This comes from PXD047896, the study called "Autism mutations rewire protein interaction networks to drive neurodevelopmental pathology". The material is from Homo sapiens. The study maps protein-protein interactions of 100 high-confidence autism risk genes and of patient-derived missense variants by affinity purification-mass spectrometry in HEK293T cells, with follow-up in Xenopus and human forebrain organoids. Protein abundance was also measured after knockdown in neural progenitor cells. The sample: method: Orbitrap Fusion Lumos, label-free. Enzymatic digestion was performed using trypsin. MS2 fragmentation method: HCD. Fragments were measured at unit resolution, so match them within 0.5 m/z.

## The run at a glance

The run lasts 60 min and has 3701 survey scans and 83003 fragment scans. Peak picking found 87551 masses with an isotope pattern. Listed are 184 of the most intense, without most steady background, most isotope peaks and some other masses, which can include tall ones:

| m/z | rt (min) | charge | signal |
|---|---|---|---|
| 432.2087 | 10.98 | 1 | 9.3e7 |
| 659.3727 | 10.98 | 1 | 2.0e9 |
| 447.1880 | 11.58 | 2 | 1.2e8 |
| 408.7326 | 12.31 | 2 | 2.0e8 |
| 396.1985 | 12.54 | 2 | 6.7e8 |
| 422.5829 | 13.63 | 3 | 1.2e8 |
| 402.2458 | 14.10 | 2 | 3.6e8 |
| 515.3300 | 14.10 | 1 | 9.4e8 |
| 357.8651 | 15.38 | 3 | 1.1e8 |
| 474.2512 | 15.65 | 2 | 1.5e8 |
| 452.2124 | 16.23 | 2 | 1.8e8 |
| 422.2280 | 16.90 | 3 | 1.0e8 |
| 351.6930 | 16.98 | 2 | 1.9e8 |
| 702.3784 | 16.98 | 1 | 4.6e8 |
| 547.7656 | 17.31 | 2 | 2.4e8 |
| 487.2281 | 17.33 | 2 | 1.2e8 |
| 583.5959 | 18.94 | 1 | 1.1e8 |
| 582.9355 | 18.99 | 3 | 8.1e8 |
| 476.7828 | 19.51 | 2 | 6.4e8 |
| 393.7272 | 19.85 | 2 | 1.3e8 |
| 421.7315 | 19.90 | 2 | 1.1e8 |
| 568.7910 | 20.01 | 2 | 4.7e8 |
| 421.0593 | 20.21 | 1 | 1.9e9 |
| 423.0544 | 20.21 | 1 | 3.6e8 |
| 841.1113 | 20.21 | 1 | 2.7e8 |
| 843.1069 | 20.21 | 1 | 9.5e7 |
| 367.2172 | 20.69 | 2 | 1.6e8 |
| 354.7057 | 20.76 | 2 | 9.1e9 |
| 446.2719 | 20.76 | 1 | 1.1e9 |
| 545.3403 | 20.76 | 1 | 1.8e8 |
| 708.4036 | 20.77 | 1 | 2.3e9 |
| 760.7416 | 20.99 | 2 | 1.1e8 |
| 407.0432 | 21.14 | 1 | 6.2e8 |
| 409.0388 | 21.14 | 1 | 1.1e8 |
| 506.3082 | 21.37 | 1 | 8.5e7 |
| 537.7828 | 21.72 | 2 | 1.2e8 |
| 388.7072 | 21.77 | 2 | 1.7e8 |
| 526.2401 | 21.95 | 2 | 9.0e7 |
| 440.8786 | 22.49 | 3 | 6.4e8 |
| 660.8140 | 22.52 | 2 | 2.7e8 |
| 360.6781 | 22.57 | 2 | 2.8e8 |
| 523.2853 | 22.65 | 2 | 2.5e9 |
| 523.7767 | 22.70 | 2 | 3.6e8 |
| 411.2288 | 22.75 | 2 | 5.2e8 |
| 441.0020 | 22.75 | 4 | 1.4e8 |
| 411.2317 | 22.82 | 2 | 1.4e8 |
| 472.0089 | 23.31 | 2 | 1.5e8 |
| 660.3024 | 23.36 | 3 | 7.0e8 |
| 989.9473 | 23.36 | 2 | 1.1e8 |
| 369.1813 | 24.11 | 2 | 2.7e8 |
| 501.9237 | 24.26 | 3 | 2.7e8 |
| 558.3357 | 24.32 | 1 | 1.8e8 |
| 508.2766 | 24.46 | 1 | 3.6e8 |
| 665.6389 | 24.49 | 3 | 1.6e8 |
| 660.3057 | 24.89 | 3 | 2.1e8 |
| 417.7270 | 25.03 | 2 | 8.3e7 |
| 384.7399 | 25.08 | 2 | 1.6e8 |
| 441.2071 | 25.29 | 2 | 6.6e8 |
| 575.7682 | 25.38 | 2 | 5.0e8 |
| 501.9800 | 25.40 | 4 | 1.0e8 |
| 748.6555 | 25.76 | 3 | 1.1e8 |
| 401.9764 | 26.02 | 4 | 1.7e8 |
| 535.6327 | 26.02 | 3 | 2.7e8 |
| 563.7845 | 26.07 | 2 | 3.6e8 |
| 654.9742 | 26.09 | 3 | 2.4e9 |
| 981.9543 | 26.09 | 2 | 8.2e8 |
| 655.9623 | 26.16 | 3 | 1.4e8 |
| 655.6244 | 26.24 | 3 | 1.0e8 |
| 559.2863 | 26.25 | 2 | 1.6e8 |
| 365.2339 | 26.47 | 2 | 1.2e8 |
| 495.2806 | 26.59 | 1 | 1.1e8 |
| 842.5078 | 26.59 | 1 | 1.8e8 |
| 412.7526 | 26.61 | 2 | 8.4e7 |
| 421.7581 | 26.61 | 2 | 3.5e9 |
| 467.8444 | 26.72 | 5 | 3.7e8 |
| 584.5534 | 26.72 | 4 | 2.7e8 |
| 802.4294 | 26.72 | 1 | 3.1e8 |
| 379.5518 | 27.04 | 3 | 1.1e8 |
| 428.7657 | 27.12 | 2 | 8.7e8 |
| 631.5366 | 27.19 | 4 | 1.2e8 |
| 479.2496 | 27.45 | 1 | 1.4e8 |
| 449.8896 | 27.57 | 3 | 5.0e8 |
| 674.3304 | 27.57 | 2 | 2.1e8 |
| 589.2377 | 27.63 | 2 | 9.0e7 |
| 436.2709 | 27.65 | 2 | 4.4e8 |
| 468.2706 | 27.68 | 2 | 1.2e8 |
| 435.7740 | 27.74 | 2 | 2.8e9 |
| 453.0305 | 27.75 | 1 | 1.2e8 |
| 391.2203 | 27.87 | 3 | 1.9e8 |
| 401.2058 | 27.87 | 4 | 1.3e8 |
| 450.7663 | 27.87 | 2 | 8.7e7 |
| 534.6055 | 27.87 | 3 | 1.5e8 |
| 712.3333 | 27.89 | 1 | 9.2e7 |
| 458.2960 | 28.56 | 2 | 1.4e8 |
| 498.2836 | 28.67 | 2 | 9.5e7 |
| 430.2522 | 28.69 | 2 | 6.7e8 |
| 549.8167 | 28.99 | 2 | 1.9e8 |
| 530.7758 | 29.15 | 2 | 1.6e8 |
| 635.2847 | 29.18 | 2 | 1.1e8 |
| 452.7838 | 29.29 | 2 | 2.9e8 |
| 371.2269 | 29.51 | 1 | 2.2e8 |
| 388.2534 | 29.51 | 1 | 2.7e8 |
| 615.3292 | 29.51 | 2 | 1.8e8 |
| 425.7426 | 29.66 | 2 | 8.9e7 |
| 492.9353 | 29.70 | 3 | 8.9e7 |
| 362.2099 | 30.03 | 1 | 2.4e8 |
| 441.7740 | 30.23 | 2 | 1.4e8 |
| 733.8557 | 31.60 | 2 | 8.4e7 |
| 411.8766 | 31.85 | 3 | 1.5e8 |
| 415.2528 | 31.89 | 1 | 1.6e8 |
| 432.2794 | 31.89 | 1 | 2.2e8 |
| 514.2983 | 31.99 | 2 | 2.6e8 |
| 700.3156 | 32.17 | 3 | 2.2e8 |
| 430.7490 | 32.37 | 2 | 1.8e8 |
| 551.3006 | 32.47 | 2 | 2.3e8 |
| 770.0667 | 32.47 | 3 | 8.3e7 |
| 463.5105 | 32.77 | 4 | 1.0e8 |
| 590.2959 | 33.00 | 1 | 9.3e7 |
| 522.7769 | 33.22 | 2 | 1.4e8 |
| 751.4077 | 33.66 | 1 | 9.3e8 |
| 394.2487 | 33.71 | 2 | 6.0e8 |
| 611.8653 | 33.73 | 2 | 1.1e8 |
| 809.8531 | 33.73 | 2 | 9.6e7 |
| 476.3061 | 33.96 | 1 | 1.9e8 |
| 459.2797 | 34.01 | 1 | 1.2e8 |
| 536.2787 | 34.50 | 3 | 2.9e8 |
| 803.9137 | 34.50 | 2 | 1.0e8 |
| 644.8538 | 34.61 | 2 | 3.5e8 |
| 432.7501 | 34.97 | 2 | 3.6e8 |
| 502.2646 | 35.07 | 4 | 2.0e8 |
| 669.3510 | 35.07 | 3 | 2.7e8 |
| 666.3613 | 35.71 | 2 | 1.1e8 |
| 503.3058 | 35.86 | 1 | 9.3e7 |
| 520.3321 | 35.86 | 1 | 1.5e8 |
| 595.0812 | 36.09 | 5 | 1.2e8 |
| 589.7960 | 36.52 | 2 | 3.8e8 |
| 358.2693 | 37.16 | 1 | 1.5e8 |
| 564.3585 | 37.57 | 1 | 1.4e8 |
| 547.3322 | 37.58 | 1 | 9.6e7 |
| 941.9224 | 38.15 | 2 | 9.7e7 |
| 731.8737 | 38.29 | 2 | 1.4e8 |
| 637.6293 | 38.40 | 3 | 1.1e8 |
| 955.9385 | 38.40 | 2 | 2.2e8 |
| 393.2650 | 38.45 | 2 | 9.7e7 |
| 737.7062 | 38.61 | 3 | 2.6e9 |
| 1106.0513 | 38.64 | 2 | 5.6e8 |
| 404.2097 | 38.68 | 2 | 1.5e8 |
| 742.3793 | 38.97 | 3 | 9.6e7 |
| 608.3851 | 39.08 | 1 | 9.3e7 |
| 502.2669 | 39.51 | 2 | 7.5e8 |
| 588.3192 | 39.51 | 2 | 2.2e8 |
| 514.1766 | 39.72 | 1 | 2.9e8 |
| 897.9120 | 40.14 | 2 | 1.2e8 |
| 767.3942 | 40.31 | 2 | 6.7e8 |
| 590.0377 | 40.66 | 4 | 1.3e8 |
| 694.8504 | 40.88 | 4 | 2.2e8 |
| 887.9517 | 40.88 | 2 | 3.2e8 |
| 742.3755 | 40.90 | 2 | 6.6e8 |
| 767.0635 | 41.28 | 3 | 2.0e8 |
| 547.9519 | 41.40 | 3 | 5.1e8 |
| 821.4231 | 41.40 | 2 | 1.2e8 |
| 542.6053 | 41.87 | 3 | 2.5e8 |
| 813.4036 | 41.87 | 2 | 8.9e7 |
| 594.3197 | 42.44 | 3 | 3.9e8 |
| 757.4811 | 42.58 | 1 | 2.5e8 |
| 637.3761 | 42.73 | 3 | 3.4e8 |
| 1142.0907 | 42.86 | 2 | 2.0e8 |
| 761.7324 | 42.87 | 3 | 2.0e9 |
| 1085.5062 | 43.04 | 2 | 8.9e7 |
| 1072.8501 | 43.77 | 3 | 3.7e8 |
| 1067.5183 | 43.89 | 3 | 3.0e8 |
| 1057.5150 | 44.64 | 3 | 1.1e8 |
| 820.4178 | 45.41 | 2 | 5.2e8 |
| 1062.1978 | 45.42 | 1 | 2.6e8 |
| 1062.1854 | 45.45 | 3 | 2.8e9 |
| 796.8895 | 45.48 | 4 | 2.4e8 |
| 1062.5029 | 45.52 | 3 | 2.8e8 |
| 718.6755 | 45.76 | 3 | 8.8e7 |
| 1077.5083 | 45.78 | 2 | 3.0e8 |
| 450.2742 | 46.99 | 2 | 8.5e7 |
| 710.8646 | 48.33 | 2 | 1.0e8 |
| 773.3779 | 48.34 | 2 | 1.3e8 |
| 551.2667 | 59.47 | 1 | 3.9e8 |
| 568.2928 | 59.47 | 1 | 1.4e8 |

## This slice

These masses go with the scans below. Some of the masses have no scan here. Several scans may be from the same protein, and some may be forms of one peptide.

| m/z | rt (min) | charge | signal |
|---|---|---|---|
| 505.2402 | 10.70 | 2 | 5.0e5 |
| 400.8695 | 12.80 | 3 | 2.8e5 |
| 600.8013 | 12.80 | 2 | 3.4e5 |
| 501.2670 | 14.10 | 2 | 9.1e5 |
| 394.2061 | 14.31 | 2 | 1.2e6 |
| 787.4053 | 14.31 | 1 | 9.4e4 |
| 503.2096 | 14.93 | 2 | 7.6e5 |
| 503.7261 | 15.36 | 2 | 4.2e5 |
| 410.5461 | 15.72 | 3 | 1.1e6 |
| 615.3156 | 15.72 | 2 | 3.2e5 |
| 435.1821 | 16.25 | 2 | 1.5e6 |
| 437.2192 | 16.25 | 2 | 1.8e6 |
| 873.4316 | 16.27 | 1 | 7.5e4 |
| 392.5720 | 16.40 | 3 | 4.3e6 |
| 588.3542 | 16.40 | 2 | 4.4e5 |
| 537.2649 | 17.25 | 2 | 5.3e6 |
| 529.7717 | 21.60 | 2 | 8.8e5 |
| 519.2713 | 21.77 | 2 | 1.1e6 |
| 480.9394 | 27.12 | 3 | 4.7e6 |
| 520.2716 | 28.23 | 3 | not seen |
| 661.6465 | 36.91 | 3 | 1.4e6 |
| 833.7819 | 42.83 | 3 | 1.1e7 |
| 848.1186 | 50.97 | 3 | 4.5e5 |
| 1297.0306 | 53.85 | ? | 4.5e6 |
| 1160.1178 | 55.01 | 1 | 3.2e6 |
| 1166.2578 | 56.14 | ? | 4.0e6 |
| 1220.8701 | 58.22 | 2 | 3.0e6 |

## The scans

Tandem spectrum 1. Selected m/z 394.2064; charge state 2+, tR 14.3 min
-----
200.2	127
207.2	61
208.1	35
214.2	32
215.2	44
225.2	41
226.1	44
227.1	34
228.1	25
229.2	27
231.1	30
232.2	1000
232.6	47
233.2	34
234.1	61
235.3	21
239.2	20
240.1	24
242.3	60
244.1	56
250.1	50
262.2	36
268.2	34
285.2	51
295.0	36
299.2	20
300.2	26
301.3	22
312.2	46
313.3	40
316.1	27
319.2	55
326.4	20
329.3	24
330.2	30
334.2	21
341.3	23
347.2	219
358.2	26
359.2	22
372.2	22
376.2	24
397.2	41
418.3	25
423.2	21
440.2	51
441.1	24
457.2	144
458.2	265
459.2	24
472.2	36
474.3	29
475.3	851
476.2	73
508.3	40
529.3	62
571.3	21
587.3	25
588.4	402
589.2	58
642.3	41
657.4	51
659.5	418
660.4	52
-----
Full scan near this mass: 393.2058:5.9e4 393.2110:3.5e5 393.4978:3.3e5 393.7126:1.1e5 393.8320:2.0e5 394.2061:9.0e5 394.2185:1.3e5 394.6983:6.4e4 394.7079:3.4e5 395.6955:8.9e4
ID: GAAIQDGR
Certainty: 99%
What each peak is: 232.2: y2; 347.2: y3; 475.3: y4; 588.4: y5; 659.5: y6; 200.2: b3; 214.2: y2-H2O; 215.2: y2-NH3; 329.3: y3-H2O; 457.2: y4-H2O; 458.2: y4-NH3; 459.2: y4-NH3 13C; 476.2: y4 13C; 589.2: y5 13C; 660.4: y6 13C

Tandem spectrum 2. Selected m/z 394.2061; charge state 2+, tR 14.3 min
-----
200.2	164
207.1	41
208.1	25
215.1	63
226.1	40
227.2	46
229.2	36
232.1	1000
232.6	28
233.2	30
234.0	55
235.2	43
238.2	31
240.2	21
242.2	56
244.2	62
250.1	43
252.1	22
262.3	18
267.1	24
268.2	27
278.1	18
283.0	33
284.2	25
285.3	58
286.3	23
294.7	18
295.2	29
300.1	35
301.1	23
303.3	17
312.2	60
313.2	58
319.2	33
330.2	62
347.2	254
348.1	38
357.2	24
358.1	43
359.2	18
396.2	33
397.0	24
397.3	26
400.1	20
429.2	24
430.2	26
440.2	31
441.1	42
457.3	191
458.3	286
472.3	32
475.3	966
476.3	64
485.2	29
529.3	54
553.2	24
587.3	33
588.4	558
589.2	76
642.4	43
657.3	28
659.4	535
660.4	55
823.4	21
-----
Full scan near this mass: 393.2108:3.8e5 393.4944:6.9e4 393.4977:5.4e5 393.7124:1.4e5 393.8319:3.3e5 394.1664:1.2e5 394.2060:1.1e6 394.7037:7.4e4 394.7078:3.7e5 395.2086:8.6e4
The same precursor as scan 1 and at about the same time. The peaks in common include that scan's b3, y2, y3, y4, y5 and y6.
ID: GAAIQDGR
Certainty: 99%
What each peak is: 232.1: y2; 347.2: y3; 475.3: y4; 588.4: y5; 659.4: y6; 200.2: b3; 215.1: y2-NH3; 457.3: y4-H2O; 458.3: y4-NH3; 642.4: y6-NH3; 476.3: y4 13C; 589.2: y5 13C; 660.4: y6 13C

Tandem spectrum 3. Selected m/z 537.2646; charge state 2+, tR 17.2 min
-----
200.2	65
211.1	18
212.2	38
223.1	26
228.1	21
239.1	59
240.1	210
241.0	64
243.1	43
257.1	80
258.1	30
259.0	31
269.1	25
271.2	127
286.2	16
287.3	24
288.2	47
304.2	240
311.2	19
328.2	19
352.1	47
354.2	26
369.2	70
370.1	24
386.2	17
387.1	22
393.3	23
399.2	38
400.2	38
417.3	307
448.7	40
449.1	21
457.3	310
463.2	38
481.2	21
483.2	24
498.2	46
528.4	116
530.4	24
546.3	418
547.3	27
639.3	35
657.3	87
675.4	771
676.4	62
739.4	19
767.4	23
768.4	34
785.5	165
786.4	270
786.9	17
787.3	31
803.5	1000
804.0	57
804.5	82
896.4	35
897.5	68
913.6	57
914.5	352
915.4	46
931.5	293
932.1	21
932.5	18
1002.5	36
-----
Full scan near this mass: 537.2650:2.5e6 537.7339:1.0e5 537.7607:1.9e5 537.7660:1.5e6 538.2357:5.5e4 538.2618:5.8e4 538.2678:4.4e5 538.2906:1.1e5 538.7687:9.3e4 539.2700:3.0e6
ID: AAQQEELER
Certainty: 99%
What each peak is: 304.2: y2; 417.3: y3; 546.3: y4; 675.4: y5; 803.5: y6; 931.5: y7; 1002.5: y8; 271.2: b3; 657.3: b6; 286.2: y2-H2O; 287.3: y2-NH3; 785.5: y6-H2O; 786.4: y6-NH3; 913.6: y7-H2O; 914.5: y7-NH3; 457.3: y7-H2O 2+; 639.3: b6-H2O; 243.1: a3; 547.3: y4 13C; 676.4: y5 13C; 915.4: y7-NH3 13C

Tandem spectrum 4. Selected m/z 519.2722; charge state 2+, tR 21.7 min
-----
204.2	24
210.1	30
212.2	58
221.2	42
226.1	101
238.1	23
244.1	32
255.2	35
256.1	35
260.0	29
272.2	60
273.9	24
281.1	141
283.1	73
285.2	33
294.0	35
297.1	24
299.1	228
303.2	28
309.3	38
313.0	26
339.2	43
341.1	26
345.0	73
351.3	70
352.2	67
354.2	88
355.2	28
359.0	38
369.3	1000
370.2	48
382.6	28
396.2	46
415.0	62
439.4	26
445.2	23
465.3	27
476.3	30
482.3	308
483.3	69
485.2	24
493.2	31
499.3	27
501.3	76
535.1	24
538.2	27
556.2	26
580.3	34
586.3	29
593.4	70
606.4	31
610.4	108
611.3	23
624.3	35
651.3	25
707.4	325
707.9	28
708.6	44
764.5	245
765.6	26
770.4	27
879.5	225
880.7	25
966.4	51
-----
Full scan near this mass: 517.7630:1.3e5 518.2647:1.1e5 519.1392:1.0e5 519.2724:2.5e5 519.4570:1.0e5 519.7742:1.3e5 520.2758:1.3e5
ID: ASDGPQLPPR
Certainty: 99%
What each peak is: 272.2: y2; 369.3: y3; 482.3: y4; 610.4: y5; 707.4: y6; 354.2: y6 2+; 764.5: y7; 879.5: y8; 966.4: y9; 556.2: b6; 255.2: y2-NH3; 351.3: y3-H2O; 465.3: y4-NH3; 593.4: y5-NH3; 538.2: b6-H2O; 651.3: b7-H2O; 303.2: a4; 370.2: y3 13C; 483.3: y4 13C; 611.3: y5 13C; 765.6: y7 13C; 880.7: y8 13C

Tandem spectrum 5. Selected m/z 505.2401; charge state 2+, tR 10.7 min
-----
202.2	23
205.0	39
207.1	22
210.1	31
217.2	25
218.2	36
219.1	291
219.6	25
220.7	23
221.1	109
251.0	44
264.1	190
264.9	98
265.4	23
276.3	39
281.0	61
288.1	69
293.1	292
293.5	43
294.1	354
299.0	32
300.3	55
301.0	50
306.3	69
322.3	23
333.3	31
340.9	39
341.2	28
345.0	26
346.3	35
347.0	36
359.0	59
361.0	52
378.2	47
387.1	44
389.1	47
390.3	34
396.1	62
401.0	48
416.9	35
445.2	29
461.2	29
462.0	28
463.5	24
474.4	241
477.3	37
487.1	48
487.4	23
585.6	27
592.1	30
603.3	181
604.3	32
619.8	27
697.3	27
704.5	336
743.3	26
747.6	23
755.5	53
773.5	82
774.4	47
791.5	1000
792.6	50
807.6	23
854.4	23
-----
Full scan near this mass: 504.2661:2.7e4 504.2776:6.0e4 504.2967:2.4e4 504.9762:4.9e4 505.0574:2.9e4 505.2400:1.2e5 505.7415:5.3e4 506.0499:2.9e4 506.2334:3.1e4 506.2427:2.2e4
ID: SMSTEGNKR
Certainty: 99%
What each peak is: 474.4: y4; 603.3: y5; 704.5: y6; 791.5: y7; 219.1: b2; 306.3: b3; 773.5: y7-H2O; 288.1: b3-H2O; 604.3: y5 13C; 792.6: y7 13C

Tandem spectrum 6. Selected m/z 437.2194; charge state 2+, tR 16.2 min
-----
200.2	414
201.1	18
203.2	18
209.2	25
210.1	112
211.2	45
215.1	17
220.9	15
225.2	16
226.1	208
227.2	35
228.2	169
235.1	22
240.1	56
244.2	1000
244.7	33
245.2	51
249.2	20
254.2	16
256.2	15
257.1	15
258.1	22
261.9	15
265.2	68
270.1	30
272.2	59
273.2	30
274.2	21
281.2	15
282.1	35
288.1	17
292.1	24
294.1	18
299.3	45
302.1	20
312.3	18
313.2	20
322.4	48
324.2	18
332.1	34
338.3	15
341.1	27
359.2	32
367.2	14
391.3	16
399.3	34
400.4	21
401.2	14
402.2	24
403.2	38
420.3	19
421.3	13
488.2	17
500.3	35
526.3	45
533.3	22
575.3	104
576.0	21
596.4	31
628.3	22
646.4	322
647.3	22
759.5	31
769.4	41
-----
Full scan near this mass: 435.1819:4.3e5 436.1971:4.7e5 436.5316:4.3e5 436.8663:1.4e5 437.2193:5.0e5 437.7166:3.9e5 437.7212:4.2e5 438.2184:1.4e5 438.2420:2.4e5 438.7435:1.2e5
ID: NLASEDPK
Certainty: 99%
What each peak is: 244.2: y2; 359.2: y3; 244.7: y4 2+; 575.3: y5; 646.4: y6; 759.5: y7; 228.2: b2; 299.3: b3; 226.1: y2-H2O; 628.3: y6-H2O; 210.1: b2-H2O; 282.1: b3-NH3; 200.2: a2; 647.3: y6 13C

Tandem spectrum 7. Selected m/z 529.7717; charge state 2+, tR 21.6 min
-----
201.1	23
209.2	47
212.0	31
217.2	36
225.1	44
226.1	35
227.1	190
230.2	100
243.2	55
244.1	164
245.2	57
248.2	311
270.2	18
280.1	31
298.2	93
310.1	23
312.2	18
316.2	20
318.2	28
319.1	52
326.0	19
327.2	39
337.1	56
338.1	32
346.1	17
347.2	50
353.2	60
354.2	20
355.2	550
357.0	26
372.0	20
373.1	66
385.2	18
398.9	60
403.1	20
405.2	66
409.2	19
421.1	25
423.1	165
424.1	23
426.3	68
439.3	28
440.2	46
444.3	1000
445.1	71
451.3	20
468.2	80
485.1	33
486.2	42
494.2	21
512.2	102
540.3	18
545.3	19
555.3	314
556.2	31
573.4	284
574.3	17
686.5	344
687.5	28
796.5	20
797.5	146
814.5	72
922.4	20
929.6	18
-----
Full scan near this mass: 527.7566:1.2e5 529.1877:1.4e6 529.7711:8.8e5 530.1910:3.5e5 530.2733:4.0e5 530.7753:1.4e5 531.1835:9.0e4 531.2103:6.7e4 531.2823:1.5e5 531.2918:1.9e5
ID: EDQLEPVTK
Certainty: 99%
What each peak is: 248.2: y2; 347.2: y3; 444.3: y4; 573.4: y5; 686.5: y6; 814.5: y7; 373.1: b3; 486.2: b4; 230.2: y2-H2O; 426.3: y4-H2O; 555.3: y5-H2O; 797.5: y7-NH3; 227.1: b2-H2O; 355.2: b3-H2O; 468.2: b4-H2O; 217.2: a2; 445.1: y4 13C; 556.2: y5-H2O 13C; 574.3: y5 13C; 687.5: y6 13C

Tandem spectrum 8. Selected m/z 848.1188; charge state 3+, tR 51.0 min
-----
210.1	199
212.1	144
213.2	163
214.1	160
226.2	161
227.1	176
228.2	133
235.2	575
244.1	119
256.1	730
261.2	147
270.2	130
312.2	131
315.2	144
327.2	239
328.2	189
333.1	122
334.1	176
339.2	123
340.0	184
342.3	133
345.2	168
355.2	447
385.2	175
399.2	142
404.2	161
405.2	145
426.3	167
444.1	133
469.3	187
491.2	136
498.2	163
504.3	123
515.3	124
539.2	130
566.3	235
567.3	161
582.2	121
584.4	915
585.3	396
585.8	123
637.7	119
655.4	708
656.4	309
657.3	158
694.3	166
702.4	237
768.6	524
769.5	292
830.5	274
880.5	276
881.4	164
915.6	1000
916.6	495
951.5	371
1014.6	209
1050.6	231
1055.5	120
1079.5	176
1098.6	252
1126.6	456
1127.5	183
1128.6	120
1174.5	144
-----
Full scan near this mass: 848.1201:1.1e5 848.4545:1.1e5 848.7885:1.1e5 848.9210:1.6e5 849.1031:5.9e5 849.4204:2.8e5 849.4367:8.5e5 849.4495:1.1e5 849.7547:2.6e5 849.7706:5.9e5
ID: [Carbamyl]-VLVNLNHPPEEENVFLAPQLAR
Certainty: 90%
What each peak is: 244.1: y4 2+; 584.4: y5; 655.4: y6; 768.6: y7; 915.6: y8; 1014.6: y9; 694.3: y12 2+; 256.1: b2; 355.2: b3; 469.3: b4; 327.2: a3; 585.3: y5 13C; 656.4: y6 13C; 769.5: y7 13C; 916.6: y8 13C

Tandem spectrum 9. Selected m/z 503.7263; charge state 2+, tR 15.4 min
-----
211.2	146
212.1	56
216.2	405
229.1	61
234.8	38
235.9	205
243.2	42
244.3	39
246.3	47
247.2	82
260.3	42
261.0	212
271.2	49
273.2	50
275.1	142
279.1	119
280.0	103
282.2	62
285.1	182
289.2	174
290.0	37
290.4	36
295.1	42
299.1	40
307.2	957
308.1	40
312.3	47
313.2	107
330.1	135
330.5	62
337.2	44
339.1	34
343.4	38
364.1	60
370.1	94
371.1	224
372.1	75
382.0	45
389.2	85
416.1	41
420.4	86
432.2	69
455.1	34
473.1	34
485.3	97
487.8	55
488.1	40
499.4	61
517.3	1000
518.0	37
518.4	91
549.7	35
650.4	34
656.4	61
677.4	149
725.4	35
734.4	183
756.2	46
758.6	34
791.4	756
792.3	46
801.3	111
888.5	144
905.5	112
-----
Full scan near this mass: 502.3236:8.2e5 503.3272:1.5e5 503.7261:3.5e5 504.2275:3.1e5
ID: TNGGC[Carbamidomethyl]PIC[Carbamidomethyl]K
Certainty: 99%
What each peak is: 307.2: y2; 420.4: y3; 517.3: y4; 677.4: y5; 734.4: y6; 791.4: y7; 905.5: y8; 216.2: b2; 273.2: b3; 330.1: b4; 289.2: y2-H2O; 499.4: y4-H2O; 888.5: y8-NH3; 313.2: b4-NH3; 792.3: y7 13C

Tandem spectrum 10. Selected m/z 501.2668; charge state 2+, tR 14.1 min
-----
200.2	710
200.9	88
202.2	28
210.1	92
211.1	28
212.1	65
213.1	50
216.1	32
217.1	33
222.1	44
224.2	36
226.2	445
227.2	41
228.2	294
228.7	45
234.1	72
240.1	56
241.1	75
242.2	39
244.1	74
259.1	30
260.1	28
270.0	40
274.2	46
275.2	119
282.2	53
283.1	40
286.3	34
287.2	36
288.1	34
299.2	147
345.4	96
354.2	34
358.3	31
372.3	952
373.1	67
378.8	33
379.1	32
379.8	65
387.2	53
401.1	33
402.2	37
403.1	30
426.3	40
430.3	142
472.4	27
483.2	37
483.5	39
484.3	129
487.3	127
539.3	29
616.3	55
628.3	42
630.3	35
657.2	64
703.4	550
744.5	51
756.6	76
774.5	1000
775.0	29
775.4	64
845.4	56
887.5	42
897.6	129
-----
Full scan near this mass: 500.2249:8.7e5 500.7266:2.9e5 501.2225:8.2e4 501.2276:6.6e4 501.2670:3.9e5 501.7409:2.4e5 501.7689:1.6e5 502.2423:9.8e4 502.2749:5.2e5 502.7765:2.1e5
Against scan 6, the neutral mass is about 128.09 Da heavier. Shared peaks include that scan's b2 and b3. Moved by the same mass: that scan's y2 to 372.3 (y3 here), y3 to 487.3 (y4 here), y5 to 703.4 (y6 here), y6 to 774.5 (y7 here), y7 to 887.5 (y8 here).
ID: NLASEDPKK
Certainty: 99%
What each peak is: 275.2: y2; 372.3: y3; 487.3: y4; 616.3: y5; 703.4: y6; 774.5: y7; 887.5: y8; 228.2: b2; 299.2: b3; 630.3: b6; 210.1: b2-H2O; 282.2: b3-NH3; 200.2: a2; 358.3: a4; 373.1: y3 13C

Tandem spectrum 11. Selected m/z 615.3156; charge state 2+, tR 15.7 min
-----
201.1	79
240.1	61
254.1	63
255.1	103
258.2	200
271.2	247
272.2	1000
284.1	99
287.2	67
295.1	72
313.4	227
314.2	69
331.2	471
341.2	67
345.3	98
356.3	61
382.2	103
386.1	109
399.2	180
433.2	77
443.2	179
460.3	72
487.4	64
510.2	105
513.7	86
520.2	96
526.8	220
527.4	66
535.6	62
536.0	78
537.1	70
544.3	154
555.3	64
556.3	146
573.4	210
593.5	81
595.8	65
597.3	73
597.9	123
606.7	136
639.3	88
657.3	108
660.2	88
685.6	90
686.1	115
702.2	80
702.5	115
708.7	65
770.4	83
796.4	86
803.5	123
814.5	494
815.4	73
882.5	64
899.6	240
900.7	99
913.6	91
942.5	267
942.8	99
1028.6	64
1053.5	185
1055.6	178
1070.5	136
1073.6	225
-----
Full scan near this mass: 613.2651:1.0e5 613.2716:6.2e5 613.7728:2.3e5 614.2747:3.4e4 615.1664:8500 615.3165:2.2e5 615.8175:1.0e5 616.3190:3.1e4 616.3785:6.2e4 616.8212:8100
Relative to scan 3, the neutral mass is about 156.10 Da heavier. The peaks in common include scan 3's b3 and b6. Moved by the same mass: that scan's y2 to 460.3 (y3 here), y3 to 573.4 (y4 here), y4 to 702.5 (y5 here).
ID: AAQQEELERR
Certainty: 99%
What each peak is: 331.2: y2; 460.3: y3; 573.4: y4; 702.5: y5; 544.3: y8 2+; 271.2: b3; 399.2: b4; 657.3: b6; 770.4: b7; 899.6: b8; 1055.6: b9; 313.4: y2-H2O; 814.5: y6-NH3; 254.1: b3-NH3; 382.2: b4-NH3; 510.2: b5-H2O; 639.3: b6-H2O; 882.5: b8-NH3; 815.4: y6-NH3 13C; 900.7: b8 13C

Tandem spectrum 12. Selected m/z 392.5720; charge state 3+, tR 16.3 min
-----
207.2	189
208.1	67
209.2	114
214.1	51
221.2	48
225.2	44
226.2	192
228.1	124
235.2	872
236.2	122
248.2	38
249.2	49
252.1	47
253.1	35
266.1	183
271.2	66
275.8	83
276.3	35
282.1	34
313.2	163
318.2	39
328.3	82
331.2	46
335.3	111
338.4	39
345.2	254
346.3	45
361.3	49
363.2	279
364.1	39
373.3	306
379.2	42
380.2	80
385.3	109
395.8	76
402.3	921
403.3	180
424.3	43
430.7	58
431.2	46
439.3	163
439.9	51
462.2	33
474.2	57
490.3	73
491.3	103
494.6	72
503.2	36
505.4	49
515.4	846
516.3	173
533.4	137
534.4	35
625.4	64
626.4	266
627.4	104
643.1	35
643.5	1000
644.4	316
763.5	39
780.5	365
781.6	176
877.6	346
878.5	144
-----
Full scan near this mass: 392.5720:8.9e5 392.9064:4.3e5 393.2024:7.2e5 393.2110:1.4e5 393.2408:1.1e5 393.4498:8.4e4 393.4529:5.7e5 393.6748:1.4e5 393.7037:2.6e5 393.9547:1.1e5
ID: AVKPHQIGGIR
Certainty: 99%
What each peak is: 345.2: y3; 402.3: y4; 515.4: y5; 643.5: y6; 780.5: y7; 877.6: y8; 439.3: y8 2+; 533.4: b5; 328.3: y3-NH3; 385.3: y4-NH3; 626.4: y6-NH3; 763.5: y7-NH3; 403.3: y4 13C; 516.3: y5 13C; 534.4: b5 13C; 627.4: y6-NH3 13C; 644.4: y6 13C; 781.6: y7 13C; 878.5: y8 13C

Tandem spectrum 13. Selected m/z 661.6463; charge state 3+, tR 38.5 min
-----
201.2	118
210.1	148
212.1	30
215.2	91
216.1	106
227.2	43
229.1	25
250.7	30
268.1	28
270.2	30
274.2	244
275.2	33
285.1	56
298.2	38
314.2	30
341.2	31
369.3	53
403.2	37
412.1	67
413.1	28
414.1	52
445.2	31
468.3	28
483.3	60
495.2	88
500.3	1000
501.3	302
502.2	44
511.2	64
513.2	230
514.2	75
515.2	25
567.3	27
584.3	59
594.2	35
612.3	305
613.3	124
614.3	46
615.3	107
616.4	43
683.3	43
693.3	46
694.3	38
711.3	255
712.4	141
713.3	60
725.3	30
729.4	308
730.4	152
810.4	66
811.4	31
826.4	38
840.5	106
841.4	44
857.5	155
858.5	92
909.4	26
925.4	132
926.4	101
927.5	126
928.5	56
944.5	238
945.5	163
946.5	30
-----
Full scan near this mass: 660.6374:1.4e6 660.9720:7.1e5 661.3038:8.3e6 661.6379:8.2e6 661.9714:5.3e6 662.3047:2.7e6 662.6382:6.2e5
ID: DVDLNGDGRVDFEEFVR as its M+1 isotope
Certainty: 20%
Next best: PKGFDALQESSLDSGMSGR as its M+1 isotope (5%)
What each peak is under the best match: 274.2: y2; 826.4: y6; 215.2: b2; 729.4: b7; 711.3: b7-H2O; 730.4: b7 13C

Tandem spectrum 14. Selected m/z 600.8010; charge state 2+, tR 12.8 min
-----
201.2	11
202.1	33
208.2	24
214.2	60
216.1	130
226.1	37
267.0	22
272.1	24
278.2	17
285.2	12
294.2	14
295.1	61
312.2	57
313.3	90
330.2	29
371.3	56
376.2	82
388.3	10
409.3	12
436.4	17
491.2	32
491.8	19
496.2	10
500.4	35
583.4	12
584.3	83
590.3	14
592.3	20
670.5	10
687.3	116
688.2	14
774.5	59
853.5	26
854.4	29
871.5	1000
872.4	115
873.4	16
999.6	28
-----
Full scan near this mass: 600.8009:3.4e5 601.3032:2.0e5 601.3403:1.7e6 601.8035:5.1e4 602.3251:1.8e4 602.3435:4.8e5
ID: NSKPSPVDSNR
Certainty: 99%
What each peak is: 376.2: y3; 491.2: y4; 687.3: y6; 774.5: y7; 871.5: y8; 999.6: y9; 500.4: y9 2+; 202.1: b2; 330.2: b3; 272.1: y2-NH3; 853.5: y8-H2O; 854.4: y8-NH3; 312.2: b3-H2O; 313.3: b3-NH3; 409.3: b4-H2O; 688.2: y6 13C; 872.4: y8 13C

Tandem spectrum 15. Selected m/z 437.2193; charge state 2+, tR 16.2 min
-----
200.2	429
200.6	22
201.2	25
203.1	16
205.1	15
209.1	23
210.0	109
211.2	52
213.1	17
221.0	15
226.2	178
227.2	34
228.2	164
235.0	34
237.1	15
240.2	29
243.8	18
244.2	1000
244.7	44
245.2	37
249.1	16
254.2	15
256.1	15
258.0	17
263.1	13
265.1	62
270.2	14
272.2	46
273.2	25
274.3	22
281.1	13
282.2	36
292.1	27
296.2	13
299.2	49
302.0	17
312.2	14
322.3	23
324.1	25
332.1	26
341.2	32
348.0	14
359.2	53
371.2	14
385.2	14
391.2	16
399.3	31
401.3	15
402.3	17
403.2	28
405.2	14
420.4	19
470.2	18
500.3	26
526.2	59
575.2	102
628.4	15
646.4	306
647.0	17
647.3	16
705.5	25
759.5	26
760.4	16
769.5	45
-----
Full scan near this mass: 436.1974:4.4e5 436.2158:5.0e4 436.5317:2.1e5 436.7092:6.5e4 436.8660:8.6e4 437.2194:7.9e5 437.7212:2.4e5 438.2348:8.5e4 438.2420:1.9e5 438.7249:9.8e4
The same precursor as scan 6 and at about the same time. The peaks in common include that scan's b2, b3, y2, y3, y4 2+, y5, y6 and y7.
ID: NLASEDPK
Certainty: 99%
What each peak is: 244.2: y2; 359.2: y3; 244.7: y4 2+; 575.2: y5; 646.4: y6; 759.5: y7; 228.2: b2; 299.2: b3; 226.2: y2-H2O; 341.2: y3-H2O; 210.0: b2-H2O; 282.2: b3-NH3; 200.2: a2; 760.4: y7 13C

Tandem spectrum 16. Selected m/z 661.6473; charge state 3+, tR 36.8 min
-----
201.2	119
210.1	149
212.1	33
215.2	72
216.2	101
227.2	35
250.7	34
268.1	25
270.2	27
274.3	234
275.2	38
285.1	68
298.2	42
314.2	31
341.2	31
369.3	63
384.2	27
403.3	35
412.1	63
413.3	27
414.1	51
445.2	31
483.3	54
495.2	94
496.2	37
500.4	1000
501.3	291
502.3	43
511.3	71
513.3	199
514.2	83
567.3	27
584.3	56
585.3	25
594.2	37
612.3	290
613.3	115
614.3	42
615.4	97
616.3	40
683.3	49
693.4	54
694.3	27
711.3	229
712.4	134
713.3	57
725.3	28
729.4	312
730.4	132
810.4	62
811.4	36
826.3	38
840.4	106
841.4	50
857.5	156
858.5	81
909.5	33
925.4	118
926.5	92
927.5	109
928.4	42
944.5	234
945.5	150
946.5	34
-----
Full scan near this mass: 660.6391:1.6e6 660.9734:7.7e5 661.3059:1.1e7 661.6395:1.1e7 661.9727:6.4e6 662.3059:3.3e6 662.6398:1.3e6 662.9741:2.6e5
ID: DVDLNGDGRVDFEEFVR as its M+1 isotope
Certainty: 25%
Next best: PKGFDALQESSLDSGMSGR as its M+1 isotope (10%)
What each peak is under the best match: 274.3: y2; 826.3: y6; 215.2: b2; 729.4: b7; 403.3: y3-H2O; 711.3: b7-H2O; 730.4: b7 13C

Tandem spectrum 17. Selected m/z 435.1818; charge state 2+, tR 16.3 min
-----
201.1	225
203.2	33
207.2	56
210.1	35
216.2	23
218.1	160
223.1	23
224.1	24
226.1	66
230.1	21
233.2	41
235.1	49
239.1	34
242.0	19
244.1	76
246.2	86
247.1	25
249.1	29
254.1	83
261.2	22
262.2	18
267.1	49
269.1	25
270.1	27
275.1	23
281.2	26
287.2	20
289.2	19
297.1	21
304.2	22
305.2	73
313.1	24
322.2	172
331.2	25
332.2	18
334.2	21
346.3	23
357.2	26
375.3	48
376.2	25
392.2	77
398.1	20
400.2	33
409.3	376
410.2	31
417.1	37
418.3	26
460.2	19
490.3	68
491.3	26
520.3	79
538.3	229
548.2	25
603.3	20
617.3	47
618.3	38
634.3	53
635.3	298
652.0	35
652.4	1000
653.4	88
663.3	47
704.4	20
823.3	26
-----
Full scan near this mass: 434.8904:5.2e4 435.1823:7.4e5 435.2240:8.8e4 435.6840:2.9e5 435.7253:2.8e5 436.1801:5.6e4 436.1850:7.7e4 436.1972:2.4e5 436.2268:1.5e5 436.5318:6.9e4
ID: GC[Carbamidomethyl]NESFR
Certainty: 95%
What each peak is: 322.2: y2; 409.3: y3; 538.3: y4; 652.4: y5; 218.1: b2; 548.2: b5; 305.2: y2-NH3; 392.2: y3-NH3; 634.3: y5-H2O; 635.3: y5-NH3; 410.2: y3 13C; 653.4: y5 13C

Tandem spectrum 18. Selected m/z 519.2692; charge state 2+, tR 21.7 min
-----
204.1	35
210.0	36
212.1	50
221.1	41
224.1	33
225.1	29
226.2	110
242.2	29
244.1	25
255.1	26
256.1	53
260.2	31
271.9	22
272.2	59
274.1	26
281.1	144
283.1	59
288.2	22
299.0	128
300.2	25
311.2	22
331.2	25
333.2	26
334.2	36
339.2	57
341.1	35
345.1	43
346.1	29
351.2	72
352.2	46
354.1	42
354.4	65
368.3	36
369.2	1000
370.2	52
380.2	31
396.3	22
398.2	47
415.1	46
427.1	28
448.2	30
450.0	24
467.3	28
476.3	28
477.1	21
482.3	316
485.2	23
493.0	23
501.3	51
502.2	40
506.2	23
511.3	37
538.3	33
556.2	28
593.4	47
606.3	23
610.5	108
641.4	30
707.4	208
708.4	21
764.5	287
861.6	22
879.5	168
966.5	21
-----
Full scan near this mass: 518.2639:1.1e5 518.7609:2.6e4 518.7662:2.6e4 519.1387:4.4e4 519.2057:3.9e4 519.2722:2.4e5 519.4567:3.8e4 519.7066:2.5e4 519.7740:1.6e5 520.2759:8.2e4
Same precursor as scan 4 and at about the same time. Recurring here: scan 4's y2, y3, y4, y5, y6, y7, y8 and y9.
ID: ASDGPQLPPR
Certainty: 90%
What each peak is: 272.2: y2; 369.2: y3; 482.3: y4; 610.5: y5; 707.4: y6; 764.5: y7; 879.5: y8; 966.5: y9; 274.1: b3; 331.2: b4; 556.2: b6; 255.1: y2-NH3; 351.2: y3-H2O; 593.4: y5-NH3; 861.6: y8-H2O; 256.1: b3-H2O; 538.3: b6-H2O; 641.4: a7; 370.2: y3 13C; 708.4: y6 13C

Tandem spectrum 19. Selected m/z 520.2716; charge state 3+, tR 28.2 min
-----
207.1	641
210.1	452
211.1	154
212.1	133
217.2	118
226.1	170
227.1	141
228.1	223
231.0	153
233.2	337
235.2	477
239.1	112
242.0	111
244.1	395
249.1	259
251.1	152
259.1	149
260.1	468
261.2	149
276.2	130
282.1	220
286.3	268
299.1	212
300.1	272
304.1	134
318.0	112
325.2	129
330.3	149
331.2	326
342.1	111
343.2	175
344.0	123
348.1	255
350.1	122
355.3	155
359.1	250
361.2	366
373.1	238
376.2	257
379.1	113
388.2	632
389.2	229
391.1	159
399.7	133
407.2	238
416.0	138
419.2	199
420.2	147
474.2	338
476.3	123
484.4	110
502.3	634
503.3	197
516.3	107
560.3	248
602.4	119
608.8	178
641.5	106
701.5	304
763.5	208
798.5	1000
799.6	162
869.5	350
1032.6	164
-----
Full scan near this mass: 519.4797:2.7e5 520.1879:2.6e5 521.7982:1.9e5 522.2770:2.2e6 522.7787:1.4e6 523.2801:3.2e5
ID: VQDPSYAPPKGPFR
Certainty: 99%
What each peak is: 419.2: y3; 476.3: y4; 701.5: y6; 798.5: y7; 399.7: y7 2+; 869.5: y8; 1032.6: y9; 560.3: y10 2+; 608.8: y11 2+; 228.1: b2; 343.2: b3; 304.1: y2-H2O; 325.2: b3-H2O; 210.1: b2-H2O or y3 2+; 799.6: y7 13C

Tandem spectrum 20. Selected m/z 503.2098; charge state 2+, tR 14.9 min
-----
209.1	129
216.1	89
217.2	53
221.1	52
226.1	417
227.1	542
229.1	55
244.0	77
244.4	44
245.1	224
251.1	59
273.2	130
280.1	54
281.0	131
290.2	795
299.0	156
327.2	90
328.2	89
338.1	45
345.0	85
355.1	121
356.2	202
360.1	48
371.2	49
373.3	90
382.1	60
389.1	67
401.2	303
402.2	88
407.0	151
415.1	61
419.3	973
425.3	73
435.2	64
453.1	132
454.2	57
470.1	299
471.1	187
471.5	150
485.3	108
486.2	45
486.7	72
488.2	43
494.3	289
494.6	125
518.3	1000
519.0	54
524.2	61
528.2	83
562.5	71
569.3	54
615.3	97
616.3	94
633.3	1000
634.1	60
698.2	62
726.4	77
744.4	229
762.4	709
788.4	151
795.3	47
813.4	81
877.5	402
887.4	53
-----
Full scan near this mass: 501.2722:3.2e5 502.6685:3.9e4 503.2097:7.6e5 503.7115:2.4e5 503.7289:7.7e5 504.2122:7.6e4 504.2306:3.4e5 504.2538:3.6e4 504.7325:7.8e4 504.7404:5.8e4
ID: QDEDVEDR
Certainty: 99%
What each peak is: 290.2: y2; 419.3: y3; 518.3: y4; 633.3: y5; 762.4: y6; 877.5: y7; 244.0: b2; 488.2: b4; 273.2: y2-NH3; 401.2: y3-H2O; 615.3: y5-H2O; 744.4: y6-H2O; 226.1: b2-H2O; 227.1: b2-NH3; 355.1: b3-H2O; 356.2: b3-NH3; 470.1: b4-H2O; 569.3: b5-H2O; 813.4: b7-H2O; 216.1: a2; 494.3: parent-H2O 2+

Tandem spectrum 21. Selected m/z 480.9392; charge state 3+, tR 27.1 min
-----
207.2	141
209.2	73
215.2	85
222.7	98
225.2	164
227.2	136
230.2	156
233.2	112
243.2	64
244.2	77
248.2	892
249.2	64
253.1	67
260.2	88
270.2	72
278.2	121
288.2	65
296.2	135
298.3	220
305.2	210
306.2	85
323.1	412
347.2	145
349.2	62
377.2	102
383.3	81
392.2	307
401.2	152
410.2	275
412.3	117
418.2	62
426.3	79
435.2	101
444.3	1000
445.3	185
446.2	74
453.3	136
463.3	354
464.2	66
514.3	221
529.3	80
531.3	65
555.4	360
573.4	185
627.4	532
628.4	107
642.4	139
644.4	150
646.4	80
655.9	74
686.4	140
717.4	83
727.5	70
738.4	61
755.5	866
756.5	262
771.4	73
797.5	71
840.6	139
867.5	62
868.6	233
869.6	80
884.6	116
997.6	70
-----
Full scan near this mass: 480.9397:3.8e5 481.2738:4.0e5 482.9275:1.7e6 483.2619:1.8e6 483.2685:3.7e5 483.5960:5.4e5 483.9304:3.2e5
Against scan 7, the neutral mass is about 382.27 Da heavier. The peaks in common include that scan's y2, y3, y4, y5 and y6. Moved by the same mass: scan 7's b3 to 755.5 (b6 here), b4 to 868.6 (b7 here).
ID: LLREDQLEPVTK
Certainty: 99%
What each peak is: 248.2: y2; 347.2: y3; 444.3: y4; 222.7: y4 2+; 573.4: y5; 686.4: y6; 227.2: b2; 383.3: b3; 627.4: b5; 755.5: b6; 868.6: b7; 435.2: b7 2+; 997.6: b8; 230.2: y2-H2O; 555.4: y5-H2O; 797.5: y7-NH3; 209.2: b2-H2O; 738.4: b6-NH3; 445.3: y4 13C; 628.4: b5 13C; 756.5: b6 13C; 869.6: b7 13C

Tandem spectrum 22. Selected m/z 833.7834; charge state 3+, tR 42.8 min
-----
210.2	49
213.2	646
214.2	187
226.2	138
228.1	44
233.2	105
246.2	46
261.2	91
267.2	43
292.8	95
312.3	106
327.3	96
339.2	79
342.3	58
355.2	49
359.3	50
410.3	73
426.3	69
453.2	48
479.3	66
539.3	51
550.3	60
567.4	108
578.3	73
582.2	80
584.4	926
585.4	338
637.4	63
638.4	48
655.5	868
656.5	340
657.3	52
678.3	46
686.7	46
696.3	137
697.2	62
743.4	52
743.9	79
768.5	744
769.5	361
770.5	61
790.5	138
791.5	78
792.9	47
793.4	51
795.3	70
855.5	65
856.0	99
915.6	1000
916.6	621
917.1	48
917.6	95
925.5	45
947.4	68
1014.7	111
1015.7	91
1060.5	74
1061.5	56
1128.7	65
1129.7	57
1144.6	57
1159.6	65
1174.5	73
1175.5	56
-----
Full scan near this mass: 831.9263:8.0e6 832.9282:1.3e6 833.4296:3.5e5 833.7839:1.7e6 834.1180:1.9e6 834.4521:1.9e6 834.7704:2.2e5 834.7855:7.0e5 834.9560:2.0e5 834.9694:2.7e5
Against scan 8, the neutral mass is about 43.01 Da lighter. The peaks in common include that scan's y5, y6, y7, y8 and y9. Shifted by that mass: scan 8's b2 to 213.2, b3 to 312.3, b4 to 426.3.
ID: VLVNLNHPPEEENVFLAPQLAR
Certainty: 99%
What each peak is: 246.2: y2; 359.3: y3; 584.4: y5; 292.8: y5 2+; 655.5: y6; 768.5: y7; 915.6: y8; 1014.7: y9; 1128.7: y10; 855.5: y15 2+; 213.2: b2; 312.3: b3; 426.3: b4; 539.3: b5; 327.3: b6 2+; 790.5: b7; 743.4: b13 2+; 792.9: b14 2+; 342.3: y3-NH3; 567.4: y5-NH3; 585.4: y5 13C; 656.5: y6 13C; 769.5: y7 13C; 791.5: b7 13C; 916.6: y8 13C; 1129.7: y10 13C

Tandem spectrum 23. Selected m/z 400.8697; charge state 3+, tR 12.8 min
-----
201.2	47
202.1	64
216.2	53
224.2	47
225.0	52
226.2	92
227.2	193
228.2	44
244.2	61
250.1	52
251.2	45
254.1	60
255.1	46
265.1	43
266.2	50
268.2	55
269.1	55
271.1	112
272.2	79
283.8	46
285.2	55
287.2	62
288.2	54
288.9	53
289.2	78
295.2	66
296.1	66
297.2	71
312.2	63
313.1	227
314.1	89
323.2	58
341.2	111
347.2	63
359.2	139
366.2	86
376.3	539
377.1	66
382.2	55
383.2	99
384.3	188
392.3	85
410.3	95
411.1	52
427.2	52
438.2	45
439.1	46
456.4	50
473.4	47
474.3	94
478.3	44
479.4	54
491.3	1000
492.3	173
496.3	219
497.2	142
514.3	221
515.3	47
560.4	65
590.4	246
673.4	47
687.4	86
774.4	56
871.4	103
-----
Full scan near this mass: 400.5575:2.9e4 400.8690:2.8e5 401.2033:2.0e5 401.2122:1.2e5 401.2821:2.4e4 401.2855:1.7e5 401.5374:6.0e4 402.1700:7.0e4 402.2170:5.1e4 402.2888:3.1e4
Same neutral mass as scan 14, in a different charge state and at about the same time. Shared peaks include that scan's b2, y3, y4, y6, y7 and y8.
ID: NSKPSPVDSNR
Certainty: 99%
What each peak is: 289.2: y2; 376.3: y3; 491.3: y4; 590.4: y5; 687.4: y6; 774.4: y7; 871.4: y8; 202.1: b2; 514.3: b5; 271.1: y2-H2O; 359.2: y3-NH3; 474.3: y4-NH3; 312.2: b3-H2O; 313.1: b3-NH3; 410.3: b4-NH3; 496.3: b5-H2O; 377.1: y3 13C; 492.3: y4 13C; 515.3: b5 13C

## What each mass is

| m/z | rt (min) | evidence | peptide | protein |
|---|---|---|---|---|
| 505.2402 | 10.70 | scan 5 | SMSTEGNKR | PARD3 |
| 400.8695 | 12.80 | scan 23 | NSKPSPVDSNR | PARD3 |
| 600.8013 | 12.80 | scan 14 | NSKPSPVDSNR | PARD3 |
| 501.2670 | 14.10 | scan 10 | NLASEDPKK | RAD54L2 |
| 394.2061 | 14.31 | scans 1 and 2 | GAAIQDGR | PARD3 |
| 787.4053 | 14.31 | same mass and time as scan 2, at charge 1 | GAAIQDGR | PARD3 |
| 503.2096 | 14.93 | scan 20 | QDEDVEDR | PARD3 |
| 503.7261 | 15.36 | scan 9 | TNGGC[Carbamidomethyl]PIC[Carbamidomethyl]K | EP300 |
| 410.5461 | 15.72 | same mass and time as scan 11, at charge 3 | AAQQEELERR | RAD54L2 |
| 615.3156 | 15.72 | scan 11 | AAQQEELERR | RAD54L2 |
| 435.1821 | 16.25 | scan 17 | GC[Carbamidomethyl]NESFR | PARD3 (or a close relative) |
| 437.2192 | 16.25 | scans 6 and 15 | NLASEDPK | RAD54L2 |
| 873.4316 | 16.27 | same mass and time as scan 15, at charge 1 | NLASEDPK | RAD54L2 |
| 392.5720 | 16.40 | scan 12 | AVKPHQIGGIR | RAD54L2 |
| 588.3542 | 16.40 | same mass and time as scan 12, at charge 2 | AVKPHQIGGIR | RAD54L2 |
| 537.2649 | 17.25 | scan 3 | AAQQEELER | RAD54L2 |
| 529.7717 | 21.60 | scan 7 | EDQLEPVTK | RAD54L2 |
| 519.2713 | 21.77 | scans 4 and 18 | ASDGPQLPPR | RAD54L2 |
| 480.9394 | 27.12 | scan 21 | LLREDQLEPVTK | RAD54L2 |
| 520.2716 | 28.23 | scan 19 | VQDPSYAPPKGPFR | PARD3 |
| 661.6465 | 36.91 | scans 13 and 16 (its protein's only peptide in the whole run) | DVDLNGDGRVDFEEFVR as its M+1 isotope (only a guess) | CABP1, if the peptide is right (rests on one peptide) |
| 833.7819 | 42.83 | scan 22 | VLVNLNHPPEEENVFLAPQLAR | RAD54L2 |
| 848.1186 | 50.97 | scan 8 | [Carbamyl]-VLVNLNHPPEEENVFLAPQLAR | RAD54L2 |
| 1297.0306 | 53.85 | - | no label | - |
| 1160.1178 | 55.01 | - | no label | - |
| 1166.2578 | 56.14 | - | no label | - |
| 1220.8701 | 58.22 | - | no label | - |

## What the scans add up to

- Scans 1, 2, 5, 14, 17, 19, 20 and 23: 6 peptides of Partitioning defective 3 homolog (PARD3, Q8TEW0). These scans cover residues 497-504, 665-673, 920-926, 1135-1145, 1166-1173 and 1316-1329 of its 1356 residues. 1 of the peptides could also come from a close relative.
- Scans 3, 4, 6, 7, 8, 10, 11, 12, 15, 18, 21 and 22: 9 peptides of Helicase ARIP4 (RAD54L2, Q9Y4B4). These scans cover residues 92-100, 116-137, 167-176 and 248-280 of its 1467 residues.